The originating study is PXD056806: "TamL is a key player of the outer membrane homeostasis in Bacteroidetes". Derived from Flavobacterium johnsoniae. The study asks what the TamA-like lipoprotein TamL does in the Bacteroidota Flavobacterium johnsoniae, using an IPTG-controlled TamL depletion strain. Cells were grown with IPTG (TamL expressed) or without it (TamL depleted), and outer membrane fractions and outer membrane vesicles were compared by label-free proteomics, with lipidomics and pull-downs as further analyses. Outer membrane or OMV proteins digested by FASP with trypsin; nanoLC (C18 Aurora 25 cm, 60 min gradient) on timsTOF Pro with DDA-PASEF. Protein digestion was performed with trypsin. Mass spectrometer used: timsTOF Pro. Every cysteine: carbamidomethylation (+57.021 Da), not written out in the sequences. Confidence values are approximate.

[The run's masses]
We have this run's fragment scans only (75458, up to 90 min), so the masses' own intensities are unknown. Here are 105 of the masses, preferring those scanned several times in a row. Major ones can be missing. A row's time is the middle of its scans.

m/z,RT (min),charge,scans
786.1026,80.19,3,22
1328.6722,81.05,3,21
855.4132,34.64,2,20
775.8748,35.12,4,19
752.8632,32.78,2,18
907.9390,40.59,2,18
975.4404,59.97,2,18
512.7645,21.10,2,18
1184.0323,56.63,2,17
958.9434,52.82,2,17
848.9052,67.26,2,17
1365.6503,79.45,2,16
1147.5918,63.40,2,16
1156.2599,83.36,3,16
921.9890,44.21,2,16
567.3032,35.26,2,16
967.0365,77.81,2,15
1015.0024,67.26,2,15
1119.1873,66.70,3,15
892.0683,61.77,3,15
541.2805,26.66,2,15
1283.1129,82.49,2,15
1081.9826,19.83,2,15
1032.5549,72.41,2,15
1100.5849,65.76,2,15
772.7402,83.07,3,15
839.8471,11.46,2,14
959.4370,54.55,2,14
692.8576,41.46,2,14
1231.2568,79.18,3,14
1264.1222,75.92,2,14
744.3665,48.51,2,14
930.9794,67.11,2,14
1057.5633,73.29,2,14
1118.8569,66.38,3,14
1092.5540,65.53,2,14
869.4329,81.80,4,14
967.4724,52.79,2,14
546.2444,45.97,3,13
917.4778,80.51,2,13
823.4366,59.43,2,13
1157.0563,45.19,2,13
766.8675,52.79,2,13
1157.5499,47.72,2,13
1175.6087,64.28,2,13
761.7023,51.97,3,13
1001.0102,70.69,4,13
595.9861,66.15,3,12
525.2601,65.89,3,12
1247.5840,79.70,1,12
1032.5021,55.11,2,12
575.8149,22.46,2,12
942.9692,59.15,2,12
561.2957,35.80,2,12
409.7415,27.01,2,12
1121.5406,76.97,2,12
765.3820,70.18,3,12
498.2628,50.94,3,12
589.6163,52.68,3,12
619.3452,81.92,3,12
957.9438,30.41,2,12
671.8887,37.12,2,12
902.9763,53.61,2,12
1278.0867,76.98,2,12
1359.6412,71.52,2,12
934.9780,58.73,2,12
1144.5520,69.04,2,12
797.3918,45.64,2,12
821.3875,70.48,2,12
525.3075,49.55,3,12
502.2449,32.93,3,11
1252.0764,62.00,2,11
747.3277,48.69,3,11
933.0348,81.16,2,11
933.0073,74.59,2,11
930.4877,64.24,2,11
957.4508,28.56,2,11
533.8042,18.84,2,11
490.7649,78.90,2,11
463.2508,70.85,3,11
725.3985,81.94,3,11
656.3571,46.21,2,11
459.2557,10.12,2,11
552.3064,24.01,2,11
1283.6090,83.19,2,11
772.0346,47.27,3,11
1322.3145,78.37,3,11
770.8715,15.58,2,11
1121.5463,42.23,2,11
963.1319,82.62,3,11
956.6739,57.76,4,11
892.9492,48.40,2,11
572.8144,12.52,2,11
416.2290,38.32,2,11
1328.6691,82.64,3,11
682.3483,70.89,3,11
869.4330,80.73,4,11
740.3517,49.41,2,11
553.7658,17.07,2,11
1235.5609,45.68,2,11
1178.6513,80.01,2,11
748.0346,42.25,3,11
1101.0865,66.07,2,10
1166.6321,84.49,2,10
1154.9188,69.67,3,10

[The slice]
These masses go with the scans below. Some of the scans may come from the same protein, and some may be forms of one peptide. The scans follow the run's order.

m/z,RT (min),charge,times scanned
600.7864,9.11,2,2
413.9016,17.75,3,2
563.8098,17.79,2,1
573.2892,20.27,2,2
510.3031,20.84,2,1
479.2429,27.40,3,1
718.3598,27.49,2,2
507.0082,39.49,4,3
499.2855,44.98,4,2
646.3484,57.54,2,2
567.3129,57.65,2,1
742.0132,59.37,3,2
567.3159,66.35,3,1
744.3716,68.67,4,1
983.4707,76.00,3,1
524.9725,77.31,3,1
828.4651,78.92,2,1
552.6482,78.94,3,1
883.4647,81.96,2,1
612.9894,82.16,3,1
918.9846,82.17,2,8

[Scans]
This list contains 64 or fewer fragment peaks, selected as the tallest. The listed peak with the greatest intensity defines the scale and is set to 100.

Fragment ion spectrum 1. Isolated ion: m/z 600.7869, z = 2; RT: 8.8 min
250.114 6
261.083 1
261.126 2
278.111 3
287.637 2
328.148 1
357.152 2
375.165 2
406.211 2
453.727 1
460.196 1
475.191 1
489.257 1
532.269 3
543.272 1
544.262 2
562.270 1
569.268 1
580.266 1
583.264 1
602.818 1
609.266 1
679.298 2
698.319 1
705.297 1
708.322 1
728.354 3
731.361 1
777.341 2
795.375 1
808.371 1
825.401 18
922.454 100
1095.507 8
Fragment annotation: none
ID: unidentified
Part of the spectrum fits: NYPPGQHGMAK [z=2] - 375.17 [b(3)] | 406.21 [y(4)] | 543.27 [y(5)] | 728.35 [y(7)] | 825.40 [y(8)] | 922.45 [y(9)]

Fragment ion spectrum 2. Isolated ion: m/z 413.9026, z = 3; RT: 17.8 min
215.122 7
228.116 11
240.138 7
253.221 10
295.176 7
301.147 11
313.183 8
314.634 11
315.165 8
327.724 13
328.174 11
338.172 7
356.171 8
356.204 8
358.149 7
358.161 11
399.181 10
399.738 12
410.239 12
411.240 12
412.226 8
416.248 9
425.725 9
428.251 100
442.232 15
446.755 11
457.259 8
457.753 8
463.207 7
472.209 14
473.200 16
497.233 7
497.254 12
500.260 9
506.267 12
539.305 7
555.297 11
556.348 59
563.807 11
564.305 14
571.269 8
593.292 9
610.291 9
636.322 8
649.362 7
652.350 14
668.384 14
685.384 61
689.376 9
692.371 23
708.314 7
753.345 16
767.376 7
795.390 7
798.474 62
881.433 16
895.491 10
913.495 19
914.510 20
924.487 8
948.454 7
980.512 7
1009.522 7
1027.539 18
Fragment annotation: 428.25 [y(4)] | 556.35 [y(5) +K] | 685.38 [y(6) +E] | 798.47 [y(7) +L] | 399.74 [y(7)²⁺] | 913.50 [y(8) +D] | 457.26 [y(8)²⁺] | 1027.54 [y(9) +N] | 563.81 [y(10)²⁺ +V] | 442.23 [b(4)] | 313.18 [y(3)-H2O] | 410.24 [y(4)-H2O] | 895.49 [y(8)-H2O] | 1009.52 [y(9)-H2O] | 555.30 [y(10)-NH3²⁺] | 358.16 [int. DLE] | 564.31 [y(10)²⁺ 13C]
ID: IVNDLEKPSPK (99%)
From: alcohol dehydrogenase (SAMN05444388_11243, A0A1M5TUD4)

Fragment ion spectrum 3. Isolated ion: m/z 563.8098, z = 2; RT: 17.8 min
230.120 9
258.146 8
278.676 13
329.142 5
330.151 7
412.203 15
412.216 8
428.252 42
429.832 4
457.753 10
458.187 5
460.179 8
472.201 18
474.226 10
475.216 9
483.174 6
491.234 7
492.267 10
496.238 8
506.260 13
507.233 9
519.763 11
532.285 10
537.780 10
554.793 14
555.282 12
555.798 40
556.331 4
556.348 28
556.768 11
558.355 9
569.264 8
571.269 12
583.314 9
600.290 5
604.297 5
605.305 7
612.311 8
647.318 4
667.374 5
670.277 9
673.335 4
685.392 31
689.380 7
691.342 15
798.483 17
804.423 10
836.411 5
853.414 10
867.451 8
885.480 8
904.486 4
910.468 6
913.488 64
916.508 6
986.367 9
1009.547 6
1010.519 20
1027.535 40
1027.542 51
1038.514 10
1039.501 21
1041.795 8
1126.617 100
Compared with scan 2, the neutral mass is about 113.08 Da lighter. Shared peaks include scan 2's y(4), y(5), y(6), y(7), y(8) and y(9). Shifted by that mass: scan 2's b(4) to 329.14 (b(3) here).
Fragment annotation: 428.25 [y(4)] | 556.35 [y(5) +K] | 278.68 [y(5)²⁺] | 685.39 [y(6) +E] | 798.48 [y(7) +L] | 913.49 [y(8) +D] | 1027.54 [y(9) +N] | 329.14 [b(3) +VND] | 571.27 [b(5) +LE] | 667.37 [y(6)-H2O] | 1009.55 [y(9)-H2O] | 1010.52 [y(9)-NH3] | 554.79 [precursor-H2O²⁺] | 1126.62 [precursor] | 472.20 [int. NDLE]
ID: VNDLEKPSPK (99%)
From: alcohol dehydrogenase (SAMN05444388_11243, A0A1M5TUD4)

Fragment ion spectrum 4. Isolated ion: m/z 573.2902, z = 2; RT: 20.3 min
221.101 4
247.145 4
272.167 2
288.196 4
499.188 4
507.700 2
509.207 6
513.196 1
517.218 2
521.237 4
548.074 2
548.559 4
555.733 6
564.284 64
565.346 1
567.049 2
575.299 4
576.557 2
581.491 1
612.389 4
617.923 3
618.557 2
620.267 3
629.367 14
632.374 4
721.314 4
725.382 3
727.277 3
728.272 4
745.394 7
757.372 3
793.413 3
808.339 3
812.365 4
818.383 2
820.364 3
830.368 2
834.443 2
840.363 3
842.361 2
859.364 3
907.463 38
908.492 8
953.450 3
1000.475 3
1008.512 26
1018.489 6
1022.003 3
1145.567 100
Fragment annotation: 629.37 [y(5)] | 907.46 [y(7) +YD] | 1008.51 [y(8) +T] | 221.10 [b(2)-H2O] | 499.19 [b(4)-H2O] | 727.28 [b(6)-H2O] | 728.27 [b(6)-NH3] | 840.36 [b(7)-H2O] | 953.45 [b(8)-H2O] | 564.28 [precursor-H2O²⁺] | 1145.57 [precursor]
ID: HTYDNNLIR (90%)
From: 3-ketoacyl-CoA thiolase (Fjoh_3321, A5FEN3)

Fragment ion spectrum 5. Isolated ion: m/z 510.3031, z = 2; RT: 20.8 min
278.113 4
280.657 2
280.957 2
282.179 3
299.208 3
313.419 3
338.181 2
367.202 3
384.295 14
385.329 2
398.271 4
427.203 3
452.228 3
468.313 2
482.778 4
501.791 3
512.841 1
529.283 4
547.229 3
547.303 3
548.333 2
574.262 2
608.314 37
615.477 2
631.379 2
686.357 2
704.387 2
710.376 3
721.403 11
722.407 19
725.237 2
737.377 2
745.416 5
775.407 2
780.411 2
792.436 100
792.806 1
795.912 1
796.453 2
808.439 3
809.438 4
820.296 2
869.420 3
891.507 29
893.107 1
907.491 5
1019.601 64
Fragment annotation: 452.23 [y(3) +YNR] | 608.31 [y(5) +VG] | 721.40 [y(6) +I] | 792.44 [y(7) +A] | 891.51 [y(8) +V] | 299.21 [b(3) +KVA] | 775.41 [y(7)-NH3] | 282.18 [b(3)-NH3] | 501.79 [precursor-NH3²⁺] | 1019.60 [precursor] | 278.11 [int. YN]
ID: KVAIVGYNR (99%)
From: 3-ketoacyl-CoA thiolase (Fjoh_3321, A5FEN3)

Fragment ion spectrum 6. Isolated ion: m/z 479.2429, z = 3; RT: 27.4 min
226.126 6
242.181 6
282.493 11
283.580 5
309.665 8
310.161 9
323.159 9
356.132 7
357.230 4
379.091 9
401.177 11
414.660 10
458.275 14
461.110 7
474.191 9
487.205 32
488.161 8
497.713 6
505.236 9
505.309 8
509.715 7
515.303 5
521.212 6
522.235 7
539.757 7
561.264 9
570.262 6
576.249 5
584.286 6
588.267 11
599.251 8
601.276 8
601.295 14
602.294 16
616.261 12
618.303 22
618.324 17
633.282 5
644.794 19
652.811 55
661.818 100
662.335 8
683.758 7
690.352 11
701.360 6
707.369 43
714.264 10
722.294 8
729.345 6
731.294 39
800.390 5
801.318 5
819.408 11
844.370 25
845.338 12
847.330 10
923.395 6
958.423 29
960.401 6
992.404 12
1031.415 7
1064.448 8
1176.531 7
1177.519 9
Fragment annotation: 707.37 [y(6)] | 618.30 [y(10)²⁺] | 661.82 [y(11)²⁺ +S] | 357.23 [b(3) +ISR] | 601.30 [b(5) +ED] | 729.35 [b(6) +Q] | 844.37 [b(7) +D] | 958.42 [b(8) +N] | 1176.53 [b(10) +FA] | 690.35 [y(6)-NH3] | 652.81 [y(11)-H2O²⁺] | 701.36 [a(6)] | 401.18 [int. RED] | 488.16 [int. EDQD]
ID: ISREDQDNFALK (99%)
From: 3-ketoacyl-CoA thiolase (Fjoh_3321, A5FEN3)

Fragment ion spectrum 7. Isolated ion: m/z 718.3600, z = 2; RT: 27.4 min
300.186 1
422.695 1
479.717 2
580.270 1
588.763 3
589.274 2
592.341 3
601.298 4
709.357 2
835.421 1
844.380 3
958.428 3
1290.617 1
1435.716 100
The same neutral mass as scan 6, in a different charge state and at about the same time. Shared peaks include scan 6's b(5), b(7) and b(8).
Fragment annotation: 592.34 [y(5)] | 835.42 [y(7) +QD] | 601.30 [b(5)] | 844.38 [b(7) +QD] | 422.70 [b(7)²⁺] | 958.43 [b(8) +N] | 479.72 [b(8)²⁺] | 588.76 [b(10)²⁺ +FA] | 709.36 [precursor-H2O²⁺] | 1435.72 [precursor]
ID: ISREDQDNFALK (90%)
From: 3-ketoacyl-CoA thiolase (Fjoh_3321, A5FEN3)

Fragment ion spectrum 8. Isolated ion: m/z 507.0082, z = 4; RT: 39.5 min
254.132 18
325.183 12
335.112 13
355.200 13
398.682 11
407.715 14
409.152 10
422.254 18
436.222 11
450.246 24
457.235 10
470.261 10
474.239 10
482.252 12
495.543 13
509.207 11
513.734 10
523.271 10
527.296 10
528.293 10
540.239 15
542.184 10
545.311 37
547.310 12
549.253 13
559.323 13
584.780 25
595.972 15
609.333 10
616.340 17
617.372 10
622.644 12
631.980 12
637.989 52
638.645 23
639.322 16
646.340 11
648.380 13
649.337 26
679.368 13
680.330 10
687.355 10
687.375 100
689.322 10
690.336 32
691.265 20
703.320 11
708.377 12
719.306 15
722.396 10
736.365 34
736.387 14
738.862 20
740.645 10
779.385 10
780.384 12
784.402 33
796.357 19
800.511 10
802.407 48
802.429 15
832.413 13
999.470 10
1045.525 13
Fragment annotation: 545.31 [y(4)] | 616.34 [y(5) +A] | 687.38 [y(6) +A] | 802.41 [y(7) +D] | 1045.53 [y(9) +DK] | 523.27 [y(9)²⁺] | 689.32 [y(12)²⁺ +NSM] | 738.86 [y(13)²⁺ +V] | 637.99 [y(18)³⁺] | 450.25 [b(5)] | 648.38 [b(7) +VV] | 527.30 [y(4)-H2O] | 784.40 [y(7)-H2O] | 457.24 [y(8)-NH3²⁺] | 680.33 [y(12)-H2O²⁺] | 779.39 [y(14)-H2O²⁺] | 422.25 [a(5)]
ID: LGAAHVVNSMDKDAAEQIR (99%)
From: alcohol dehydrogenase (SAMN05444388_11243, A0A1M5TUD4)

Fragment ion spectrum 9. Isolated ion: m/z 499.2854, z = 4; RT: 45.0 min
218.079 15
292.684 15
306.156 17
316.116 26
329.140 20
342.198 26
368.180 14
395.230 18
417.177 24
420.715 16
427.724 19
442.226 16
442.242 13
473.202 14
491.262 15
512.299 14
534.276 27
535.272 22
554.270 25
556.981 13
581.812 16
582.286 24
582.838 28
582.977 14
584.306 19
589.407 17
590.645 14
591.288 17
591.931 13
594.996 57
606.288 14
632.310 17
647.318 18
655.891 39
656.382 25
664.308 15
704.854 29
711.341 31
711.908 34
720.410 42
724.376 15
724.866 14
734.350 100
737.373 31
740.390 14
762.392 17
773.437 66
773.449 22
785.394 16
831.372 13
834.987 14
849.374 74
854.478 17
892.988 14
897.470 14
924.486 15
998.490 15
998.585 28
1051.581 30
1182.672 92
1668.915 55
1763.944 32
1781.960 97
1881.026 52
Against scan 2, this peptide measures about 754.43 Da heavier. Recurring here: scan 2's b(4). Shifted by that mass: scan 2's y(4) to 1182.67 (y(11) here), y(9) to 1781.96 (y(16) here).
Fragment annotation: 773.44 [y(7)] | 998.59 [y(9) +PK] | 1182.67 [y(11) +PS] | 655.89 [y(12)²⁺ +K] | 720.41 [y(13)²⁺ +E] | 1781.96 [y(16) +NDL] | 1881.03 [y(17) +V] | 442.23 [b(4)] | 292.68 [y(5)-NH3²⁺] | 582.84 [y(11)-H2O²⁺] | 1763.94 [y(16)-H2O] | 342.20 [int. EVL] | 582.29 [int. PSPKGD]
ID: IVNDLEKPSPKGDEVLLK (90%)
From: alcohol dehydrogenase (SAMN05444388_11243, A0A1M5TUD4)

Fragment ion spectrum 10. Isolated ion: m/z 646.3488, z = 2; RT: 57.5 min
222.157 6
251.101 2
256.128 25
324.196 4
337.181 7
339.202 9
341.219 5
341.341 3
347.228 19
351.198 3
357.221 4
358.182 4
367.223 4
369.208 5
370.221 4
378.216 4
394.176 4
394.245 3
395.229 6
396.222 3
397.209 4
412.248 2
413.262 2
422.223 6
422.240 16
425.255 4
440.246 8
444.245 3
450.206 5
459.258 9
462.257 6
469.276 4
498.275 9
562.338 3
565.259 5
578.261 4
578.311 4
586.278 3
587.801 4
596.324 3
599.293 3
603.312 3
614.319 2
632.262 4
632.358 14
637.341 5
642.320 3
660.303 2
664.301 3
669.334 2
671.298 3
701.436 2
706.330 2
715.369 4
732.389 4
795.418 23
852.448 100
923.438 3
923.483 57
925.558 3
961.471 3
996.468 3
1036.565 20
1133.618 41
Fragment annotation: 347.23 [y(3) +SLK] | 462.26 [y(4) +D] | 632.36 [y(6) +AV] | 795.42 [y(7) +Y] | 852.45 [y(8) +G] | 923.48 [y(9) +A] | 1036.57 [y(10) +L] | 1133.62 [y(11) +P] | 256.13 [b(3) +TGP] | 369.21 [b(4) +L] | 440.25 [b(5) +A] | 444.25 [y(4)-H2O] | 351.20 [b(4)-H2O] | 422.24 [b(5)-H2O] | 642.32 [b(7)-H2O] | 341.22 [a(4)] | 637.34 [precursor-H2O²⁺] | 339.20 [int. GPLA]
ID: TGPLAGYAVDSLK (99%)
From: Elongation factor G (fusA, A0A1M5L9A9)

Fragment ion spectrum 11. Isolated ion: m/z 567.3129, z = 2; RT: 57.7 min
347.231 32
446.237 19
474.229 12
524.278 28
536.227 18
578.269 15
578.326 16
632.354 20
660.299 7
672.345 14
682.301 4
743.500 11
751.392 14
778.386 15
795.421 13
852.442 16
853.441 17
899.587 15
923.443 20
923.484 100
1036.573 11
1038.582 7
Against scan 10, the neutral mass is about 158.07 Da lighter. The peaks in common include scan 10's y(3), y(6), y(7), y(8), y(9) and y(10).
Fragment annotation: 347.23 [y(3) +SLK] | 632.35 [y(6) +AVD] | 795.42 [y(7) +Y] | 852.44 [y(8) +G] | 923.48 [y(9) +A] | 1036.57 [y(10) +L] | 778.39 [y(7)-NH3] | 853.44 [y(8) 13C]
ID: PLAGYAVDSLK (99%)
From: Elongation factor G (fusA, A0A1M5L9A9)

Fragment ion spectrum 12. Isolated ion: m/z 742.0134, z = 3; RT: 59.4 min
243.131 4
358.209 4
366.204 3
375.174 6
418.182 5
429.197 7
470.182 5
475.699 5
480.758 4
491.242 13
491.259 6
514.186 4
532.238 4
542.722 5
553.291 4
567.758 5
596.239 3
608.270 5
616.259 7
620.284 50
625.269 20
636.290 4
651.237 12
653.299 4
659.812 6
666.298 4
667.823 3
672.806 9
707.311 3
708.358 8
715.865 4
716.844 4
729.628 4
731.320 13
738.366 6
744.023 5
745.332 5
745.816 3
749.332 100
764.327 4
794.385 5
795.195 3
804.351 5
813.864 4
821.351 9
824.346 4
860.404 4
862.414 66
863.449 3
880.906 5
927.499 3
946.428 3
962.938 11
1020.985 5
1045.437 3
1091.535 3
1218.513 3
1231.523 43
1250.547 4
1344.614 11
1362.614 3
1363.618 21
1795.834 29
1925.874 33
Fragment annotation: 491.24 [y(4)] | 620.28 [y(5) +E] | 749.33 [y(6) +E] | 375.17 [y(6)²⁺] | 862.41 [y(7) +L] | 1795.83 [y(16)] | 962.94 [y(17)²⁺ +E] | 429.20 [b(4)] | 532.24 [b(10)²⁺] | 567.76 [b(11)²⁺ +A] | 625.27 [b(12)²⁺ +D] | 1362.61 [b(13) +L] | 358.21 [y(3)-H2O] | 731.32 [y(6)-H2O] | 804.35 [y(14)-H2O²⁺] | 1231.52 [b(12)-H2O] | 616.26 [b(12)-H2O²⁺] | 1344.61 [b(13)-H2O] | 672.81 [b(13)-H2O²⁺] | 243.13 [int. IE]
ID: EGIEGIHPDDADLLEEDQTK (90%)
From: Elongation factor G (fusA, A0A1M5L9A9)

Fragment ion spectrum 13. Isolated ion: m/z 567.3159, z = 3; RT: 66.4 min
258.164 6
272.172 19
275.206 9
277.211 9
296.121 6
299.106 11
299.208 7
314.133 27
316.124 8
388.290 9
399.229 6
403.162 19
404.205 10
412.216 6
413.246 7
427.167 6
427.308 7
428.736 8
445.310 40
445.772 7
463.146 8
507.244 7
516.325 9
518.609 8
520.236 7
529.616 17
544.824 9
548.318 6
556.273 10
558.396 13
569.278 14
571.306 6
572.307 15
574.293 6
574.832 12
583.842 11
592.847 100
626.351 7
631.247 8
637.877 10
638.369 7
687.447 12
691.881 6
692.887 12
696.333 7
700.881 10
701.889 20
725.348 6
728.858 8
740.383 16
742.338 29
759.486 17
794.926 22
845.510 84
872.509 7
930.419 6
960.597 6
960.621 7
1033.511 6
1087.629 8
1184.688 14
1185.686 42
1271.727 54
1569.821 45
Fragment annotation: 275.21 [y(2) +KK] | 388.29 [y(3) +L] | 445.31 [y(4) +G] | 558.40 [y(5) +L] | 687.45 [y(6) +E] | 845.51 [y(8) +SA] | 1087.63 [y(10) +EL] | 1184.69 [y(11) +P] | 592.85 [y(11)²⁺] | 1271.73 [y(12) +S] | 700.88 [y(13)²⁺ +E] | 529.62 [y(14)³⁺ +W] | 742.34 [b(6)] | 583.84 [y(11)-H2O²⁺] | 691.88 [y(13)-H2O²⁺] | 1569.82 [y(14)-NH3] | 272.17 [a(2)] | 296.12 [int. ESP-H2O] | 299.21 [int. GLK] | 314.13 [int. ESP] | 403.16 [int. WES]
ID: IWESPELSAELGLKK (99%)
From: 3-ketoacyl-CoA thiolase (Fjoh_3321, A5FEN3)

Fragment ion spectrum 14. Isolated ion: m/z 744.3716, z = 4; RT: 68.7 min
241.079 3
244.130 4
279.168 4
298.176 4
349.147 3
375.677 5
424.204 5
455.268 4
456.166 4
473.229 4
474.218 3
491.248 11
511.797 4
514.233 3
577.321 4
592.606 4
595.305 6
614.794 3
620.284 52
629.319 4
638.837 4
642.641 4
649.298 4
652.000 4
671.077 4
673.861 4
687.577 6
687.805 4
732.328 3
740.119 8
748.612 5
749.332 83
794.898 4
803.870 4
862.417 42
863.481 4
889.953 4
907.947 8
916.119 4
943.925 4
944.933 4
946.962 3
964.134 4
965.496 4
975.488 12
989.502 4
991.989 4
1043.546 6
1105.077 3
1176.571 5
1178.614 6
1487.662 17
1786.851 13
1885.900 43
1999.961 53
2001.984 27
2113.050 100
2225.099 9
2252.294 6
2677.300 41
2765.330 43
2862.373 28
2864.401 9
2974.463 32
Against scan 12, this peptide measures about 750.44 Da heavier. The peaks in common include scan 12's y(4), y(5), y(6) and y(7). Moved by the same mass: scan 12's b(13) to 2113.05 (b(20) here).
Fragment annotation: 491.25 [y(4)] | 620.28 [y(5) +E] | 749.33 [y(6) +E] | 862.42 [y(7) +L] | 975.49 [y(8) +L] | 1176.57 [y(21)²⁺] | 2677.30 [y(24) +PLD] | 298.18 [b(3) +LPS] | 1999.96 [b(19)] | 2113.05 [b(20) +L] | 473.23 [y(4)-H2O] | 474.22 [y(4)-NH3] | 687.81 [y(12)-NH3²⁺] | 740.12 [precursor-NH3⁴⁺] | 2974.46 [precursor] | 244.13 [int. DK]
ID: LPSPLDKEGIEGIHPDDADLLEEDQTK (90%)
From: Elongation factor G (fusA, A0A1M5L9A9)

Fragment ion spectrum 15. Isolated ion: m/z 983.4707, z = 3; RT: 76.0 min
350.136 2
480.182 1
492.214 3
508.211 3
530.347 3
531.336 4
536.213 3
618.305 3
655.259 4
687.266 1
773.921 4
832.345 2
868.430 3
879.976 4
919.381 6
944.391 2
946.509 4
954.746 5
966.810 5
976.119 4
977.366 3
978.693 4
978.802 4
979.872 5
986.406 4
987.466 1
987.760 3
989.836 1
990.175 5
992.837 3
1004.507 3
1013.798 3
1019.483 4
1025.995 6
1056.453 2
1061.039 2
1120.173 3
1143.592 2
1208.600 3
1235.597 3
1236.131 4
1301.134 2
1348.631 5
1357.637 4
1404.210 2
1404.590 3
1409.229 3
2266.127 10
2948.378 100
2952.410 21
Fragment annotation: 530.35 [y(4)] | 879.98 [y(15)²⁺] | 2266.13 [y(19)] | 1235.60 [y(21)²⁺ +GF] | 1357.64 [y(23)²⁺ +DE] | 350.14 [b(3) +AYD] | 944.39 [b(8)] | 1404.59 [b(12)] | 1348.63 [y(23)-H2O²⁺] | 2948.38 [precursor]
ID: AYDEGFFNDMITPFNGLEKDNNLRK (90%)
From: 3-ketoacyl-CoA thiolase (Fjoh_3321, A5FEN3)

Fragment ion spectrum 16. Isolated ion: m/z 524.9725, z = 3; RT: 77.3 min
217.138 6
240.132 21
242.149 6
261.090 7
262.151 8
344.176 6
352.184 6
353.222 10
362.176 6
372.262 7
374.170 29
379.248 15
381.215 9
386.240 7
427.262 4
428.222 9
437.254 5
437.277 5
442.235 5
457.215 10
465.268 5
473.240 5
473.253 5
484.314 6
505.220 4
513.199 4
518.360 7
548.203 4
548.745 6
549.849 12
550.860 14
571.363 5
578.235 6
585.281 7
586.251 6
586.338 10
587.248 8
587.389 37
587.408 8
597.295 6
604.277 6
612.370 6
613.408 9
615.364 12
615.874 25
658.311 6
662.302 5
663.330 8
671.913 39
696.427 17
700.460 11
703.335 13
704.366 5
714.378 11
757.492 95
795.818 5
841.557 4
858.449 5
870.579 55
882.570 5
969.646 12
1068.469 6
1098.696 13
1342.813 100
Fragment annotation: 587.39 [y(5)] | 757.49 [y(7) +GL] | 379.25 [y(7)²⁺] | 870.58 [y(8) +I] | 969.65 [y(9) +V] | 1098.70 [y(10) +E] | 549.85 [y(10)²⁺] | 615.36 [y(11)²⁺ +M] | 1342.81 [y(12) +L] | 671.91 [y(12)²⁺] | 344.18 [b(3) +TEL] | 703.34 [b(6) +MEV] | 386.24 [y(3)-NH3] | 457.22 [b(4)-H2O] | 586.25 [b(5)-H2O] | 242.15 [int. LQ] | 261.09 [int. ME] | 473.24 [int. LMEV]
ID: TELMEVIGLALQKK (99%)
From: alcohol dehydrogenase (SAMN05444388_11243, A0A1M5TUD4)

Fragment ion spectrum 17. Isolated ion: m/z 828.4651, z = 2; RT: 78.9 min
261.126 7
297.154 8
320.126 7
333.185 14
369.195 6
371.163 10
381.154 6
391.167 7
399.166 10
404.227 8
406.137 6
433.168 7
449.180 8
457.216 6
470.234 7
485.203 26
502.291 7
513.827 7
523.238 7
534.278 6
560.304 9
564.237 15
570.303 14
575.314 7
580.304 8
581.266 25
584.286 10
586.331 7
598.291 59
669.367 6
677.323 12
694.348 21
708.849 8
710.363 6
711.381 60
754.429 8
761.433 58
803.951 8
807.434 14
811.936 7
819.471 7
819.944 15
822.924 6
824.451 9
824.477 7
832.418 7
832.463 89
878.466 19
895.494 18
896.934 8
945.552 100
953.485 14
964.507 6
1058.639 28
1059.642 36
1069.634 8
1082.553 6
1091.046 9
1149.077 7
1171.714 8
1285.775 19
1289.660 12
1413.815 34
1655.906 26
Fragment annotation: 333.19 [y(3) +ASR] | 404.23 [y(4) +A] | 761.43 [y(7) +PLF] | 832.46 [y(8) +A] | 945.55 [y(9) +L] | 1058.64 [y(10) +L] | 1171.71 [y(11) +L] | 1285.78 [y(12) +N] | 1413.82 [y(13) +Q] | 371.16 [b(3) +NQQ] | 485.20 [b(4) +N] | 598.29 [b(5) +L] | 711.38 [b(6) +L] | 824.45 [b(7) +L] | 895.49 [b(8) +A] | 581.27 [b(5)-NH3] | 694.35 [b(6)-NH3] | 807.43 [b(7)-NH3] | 878.47 [b(8)-NH3] | 457.22 [a(4)] | 819.47 [precursor-H2O²⁺] | 819.94 [precursor-NH3²⁺] | 1655.91 [precursor] | 1059.64 [y(10) 13C]
ID: NQQNLLLAPLFAASR (99%)
From: 3-ketoacyl-CoA thiolase (Fjoh_3321, A5FEN3)

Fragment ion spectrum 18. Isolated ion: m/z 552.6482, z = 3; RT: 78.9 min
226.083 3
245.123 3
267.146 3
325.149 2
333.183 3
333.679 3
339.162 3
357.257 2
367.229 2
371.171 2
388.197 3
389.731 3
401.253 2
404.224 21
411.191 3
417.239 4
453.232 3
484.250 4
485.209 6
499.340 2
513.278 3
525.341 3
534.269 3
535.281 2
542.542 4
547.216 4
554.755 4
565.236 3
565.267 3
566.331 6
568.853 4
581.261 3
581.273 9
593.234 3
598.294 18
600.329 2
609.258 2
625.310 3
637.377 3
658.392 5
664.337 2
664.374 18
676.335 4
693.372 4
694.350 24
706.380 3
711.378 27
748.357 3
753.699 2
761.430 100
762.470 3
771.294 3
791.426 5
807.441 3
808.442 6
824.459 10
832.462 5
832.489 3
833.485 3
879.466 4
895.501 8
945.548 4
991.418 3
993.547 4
Same neutral mass as scan 17, in a different charge state and at about the same time. Recurring here: scan 17's b(6), b(7), b(8), y(3), y(4), y(7), y(8) and y(9).
Fragment annotation: 333.18 [y(3) +ASR] | 404.22 [y(4) +A] | 664.37 [y(6) +LF] | 761.43 [y(7) +P] | 832.46 [y(8) +A] | 945.55 [y(9) +L] | 371.17 [b(3) +NQQ] | 485.21 [b(4) +N] | 598.29 [b(5) +L] | 711.38 [b(6) +L] | 824.46 [b(7) +L] | 895.50 [b(8) +A] | 245.12 [y(2)-NH3] | 534.27 [y(5)-NH3] | 267.15 [y(5)-H2O²⁺] | 226.08 [b(2)-NH3] | 581.27 [b(5)-NH3] | 693.37 [b(6)-H2O] | 694.35 [b(6)-NH3] | 807.44 [b(7)-NH3] | 484.25 [int. QQNL]
ID: NQQNLLLAPLFAASR (99%)
From: 3-ketoacyl-CoA thiolase (Fjoh_3321, A5FEN3)

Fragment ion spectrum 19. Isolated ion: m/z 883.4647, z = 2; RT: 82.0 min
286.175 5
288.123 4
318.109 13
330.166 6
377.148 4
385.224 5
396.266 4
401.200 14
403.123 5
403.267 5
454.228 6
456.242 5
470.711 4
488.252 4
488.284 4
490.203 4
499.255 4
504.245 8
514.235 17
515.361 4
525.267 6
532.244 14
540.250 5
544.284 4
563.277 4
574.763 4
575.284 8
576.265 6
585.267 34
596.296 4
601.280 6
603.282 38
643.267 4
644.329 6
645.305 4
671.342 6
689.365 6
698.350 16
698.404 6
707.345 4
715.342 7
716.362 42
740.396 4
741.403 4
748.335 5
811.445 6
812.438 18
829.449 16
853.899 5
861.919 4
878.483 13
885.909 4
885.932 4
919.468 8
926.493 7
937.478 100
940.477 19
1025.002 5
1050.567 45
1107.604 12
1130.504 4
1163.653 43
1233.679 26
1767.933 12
Fragment annotation: 525.27 [y(5)] | 596.30 [y(6) +A] | 937.48 [y(9) +PML] | 1050.57 [y(10) +I] | 1163.65 [y(11) +I] | 286.18 [b(3) +ATI] | 401.20 [b(4) +D] | 532.24 [b(5) +M] | 603.28 [b(6) +A] | 716.36 [b(7) +I] | 829.45 [b(8) +I] | 926.49 [b(9) +P] | 919.47 [y(9)-H2O] | 514.24 [b(5)-H2O] | 585.27 [b(6)-H2O] | 698.35 [b(7)-H2O] | 811.45 [b(8)-H2O] | 504.25 [a(5)] | 575.28 [a(6)] | 318.11 [int. DMA] | 330.17 [int. TID]
ID: ATIDMAIIPMLAGSSFK (99%)
From: Elongation factor G (fusA, A0A1M5L9A9)

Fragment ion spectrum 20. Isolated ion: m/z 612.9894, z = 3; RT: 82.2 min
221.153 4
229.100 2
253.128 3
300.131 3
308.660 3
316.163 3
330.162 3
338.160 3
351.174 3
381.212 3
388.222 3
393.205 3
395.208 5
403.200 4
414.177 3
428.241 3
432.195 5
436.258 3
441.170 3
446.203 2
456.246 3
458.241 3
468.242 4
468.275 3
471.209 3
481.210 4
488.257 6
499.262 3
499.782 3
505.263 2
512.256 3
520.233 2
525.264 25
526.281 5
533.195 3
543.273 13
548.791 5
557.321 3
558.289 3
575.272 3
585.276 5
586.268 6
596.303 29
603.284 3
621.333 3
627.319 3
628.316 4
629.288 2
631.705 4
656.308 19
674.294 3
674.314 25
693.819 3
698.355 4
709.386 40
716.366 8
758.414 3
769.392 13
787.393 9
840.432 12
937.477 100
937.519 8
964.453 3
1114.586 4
Against scan 19, this peptide measures about 71.03 Da heavier. Recurring here: that scan's y(5), y(6) and y(9). Moved by the same mass: that scan's b(5) to 603.28 (b(6) here), b(6) to 674.31 (b(7) here), b(7) to 787.39 (b(8) here).
Fragment annotation: 381.21 [y(3) +SFK] | 468.24 [y(4) +S] | 525.26 [y(5) +G] | 596.30 [y(6) +A] | 709.39 [y(7) +L] | 840.43 [y(8) +M] | 937.48 [y(9) +P] | 603.28 [b(6)] | 674.31 [b(7) +A] | 787.39 [b(8) +I] | 585.28 [b(6)-H2O] | 656.31 [b(7)-H2O] | 769.39 [b(8)-H2O] | 229.10 [int. PM] | 330.16 [int. TID]
ID: AATIDMAIIPMLAGSSFK (99%)
From: Elongation factor G (fusA, A0A1M5L9A9)

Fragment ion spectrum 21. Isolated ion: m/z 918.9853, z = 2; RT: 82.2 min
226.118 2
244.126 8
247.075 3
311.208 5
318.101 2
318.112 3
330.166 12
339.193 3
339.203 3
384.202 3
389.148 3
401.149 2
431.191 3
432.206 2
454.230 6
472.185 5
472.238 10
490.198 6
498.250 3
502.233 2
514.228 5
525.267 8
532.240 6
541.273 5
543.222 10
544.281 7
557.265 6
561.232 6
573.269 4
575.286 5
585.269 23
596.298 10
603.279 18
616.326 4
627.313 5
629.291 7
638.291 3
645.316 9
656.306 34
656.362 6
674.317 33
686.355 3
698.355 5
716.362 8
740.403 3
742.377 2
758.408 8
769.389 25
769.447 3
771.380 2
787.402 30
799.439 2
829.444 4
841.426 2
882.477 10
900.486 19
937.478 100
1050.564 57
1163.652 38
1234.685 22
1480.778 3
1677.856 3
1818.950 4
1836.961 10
The same neutral mass as scan 20, in a different charge state and at about the same time. Shared peaks include scan 20's b(6), b(7), b(8), y(5), y(6) and y(9).
Fragment annotation: 525.27 [y(5)] | 596.30 [y(6) +A] | 937.48 [y(9) +PML] | 1050.56 [y(10) +I] | 1163.65 [y(11) +I] | 1234.69 [y(12) +A] | 244.13 [b(3) +AAT] | 472.24 [b(5) +ID] | 603.28 [b(6) +M] | 674.32 [b(7) +A] | 787.40 [b(8) +I] | 900.49 [b(9) +I] | 1677.86 [y(16)-NH3] | 226.12 [b(3)-H2O] | 339.20 [b(4)-H2O] | 454.23 [b(5)-H2O] | 585.27 [b(6)-H2O] | 656.31 [b(7)-H2O] | 769.39 [b(8)-H2O] | 882.48 [b(9)-H2O] | 575.29 [a(6)] | 1836.96 [precursor] | 247.08 [int. DM] | 318.11 [int. DMA] | 330.17 [int. TID]
ID: AATIDMAIIPMLAGSSFK (99%)
From: Elongation factor G (fusA, A0A1M5L9A9)

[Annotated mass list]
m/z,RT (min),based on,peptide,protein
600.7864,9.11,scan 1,unassigned,-
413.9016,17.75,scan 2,IVNDLEKPSPK,alcohol dehydrogenase (A0A1M5TUD4)
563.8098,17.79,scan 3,VNDLEKPSPK,alcohol dehydrogenase (A0A1M5TUD4)
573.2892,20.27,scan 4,HTYDNNLIR,3-ketoacyl-CoA thiolase (A5FEN3)
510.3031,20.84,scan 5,KVAIVGYNR,3-ketoacyl-CoA thiolase (A5FEN3)
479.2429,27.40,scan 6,ISREDQDNFALK,3-ketoacyl-CoA thiolase (A5FEN3)
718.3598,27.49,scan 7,ISREDQDNFALK,3-ketoacyl-CoA thiolase (A5FEN3)
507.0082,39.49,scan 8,LGAAHVVNSMDKDAAEQIR,alcohol dehydrogenase (A0A1M5TUD4)
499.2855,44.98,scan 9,IVNDLEKPSPKGDEVLLK,alcohol dehydrogenase (A0A1M5TUD4)
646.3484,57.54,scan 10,TGPLAGYAVDSLK,fusA
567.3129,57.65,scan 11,PLAGYAVDSLK,fusA
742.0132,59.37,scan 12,EGIEGIHPDDADLLEEDQTK,fusA
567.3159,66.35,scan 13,IWESPELSAELGLKK,3-ketoacyl-CoA thiolase (A5FEN3)
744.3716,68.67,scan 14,LPSPLDKEGIEGIHPDDADLLEEDQTK,fusA
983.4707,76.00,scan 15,AYDEGFFNDMITPFNGLEKDNNLRK,3-ketoacyl-CoA thiolase (A5FEN3)
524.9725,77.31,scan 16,TELMEVIGLALQKK,alcohol dehydrogenase (A0A1M5TUD4)
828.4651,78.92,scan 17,NQQNLLLAPLFAASR,3-ketoacyl-CoA thiolase (A5FEN3)
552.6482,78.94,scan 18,NQQNLLLAPLFAASR,3-ketoacyl-CoA thiolase (A5FEN3)
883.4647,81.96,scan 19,ATIDMAIIPMLAGSSFK,fusA
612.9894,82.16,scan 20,AATIDMAIIPMLAGSSFK,fusA
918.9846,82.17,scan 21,AATIDMAIIPMLAGSSFK,fusA

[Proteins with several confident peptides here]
- Scans 2, 3, 8, 9 and 16: 5 peptides of alcohol dehydrogenase (SAMN05444388_11243, A0A1M5TUD4). These scans cover residues 14-31, 211-229 and 295-308 of its 341 residues.
- Scans 4, 5, 6, 7, 13, 15, 17 and 18: 6 peptides of 3-ketoacyl-CoA thiolase (Fjoh_3321, A5FEN3). These scans cover residues 9-17, 65-73, 192-203, 211-235, 303-317 and 348-362 of its 426 residues.
- Scans 10, 11, 12, 14, 19, 20 and 21: 6 peptides of Elongation factor G (fusA, A0A1M5L9A9). These scans cover residues 259-276, 291-317 and 575-587 of its 718 residues.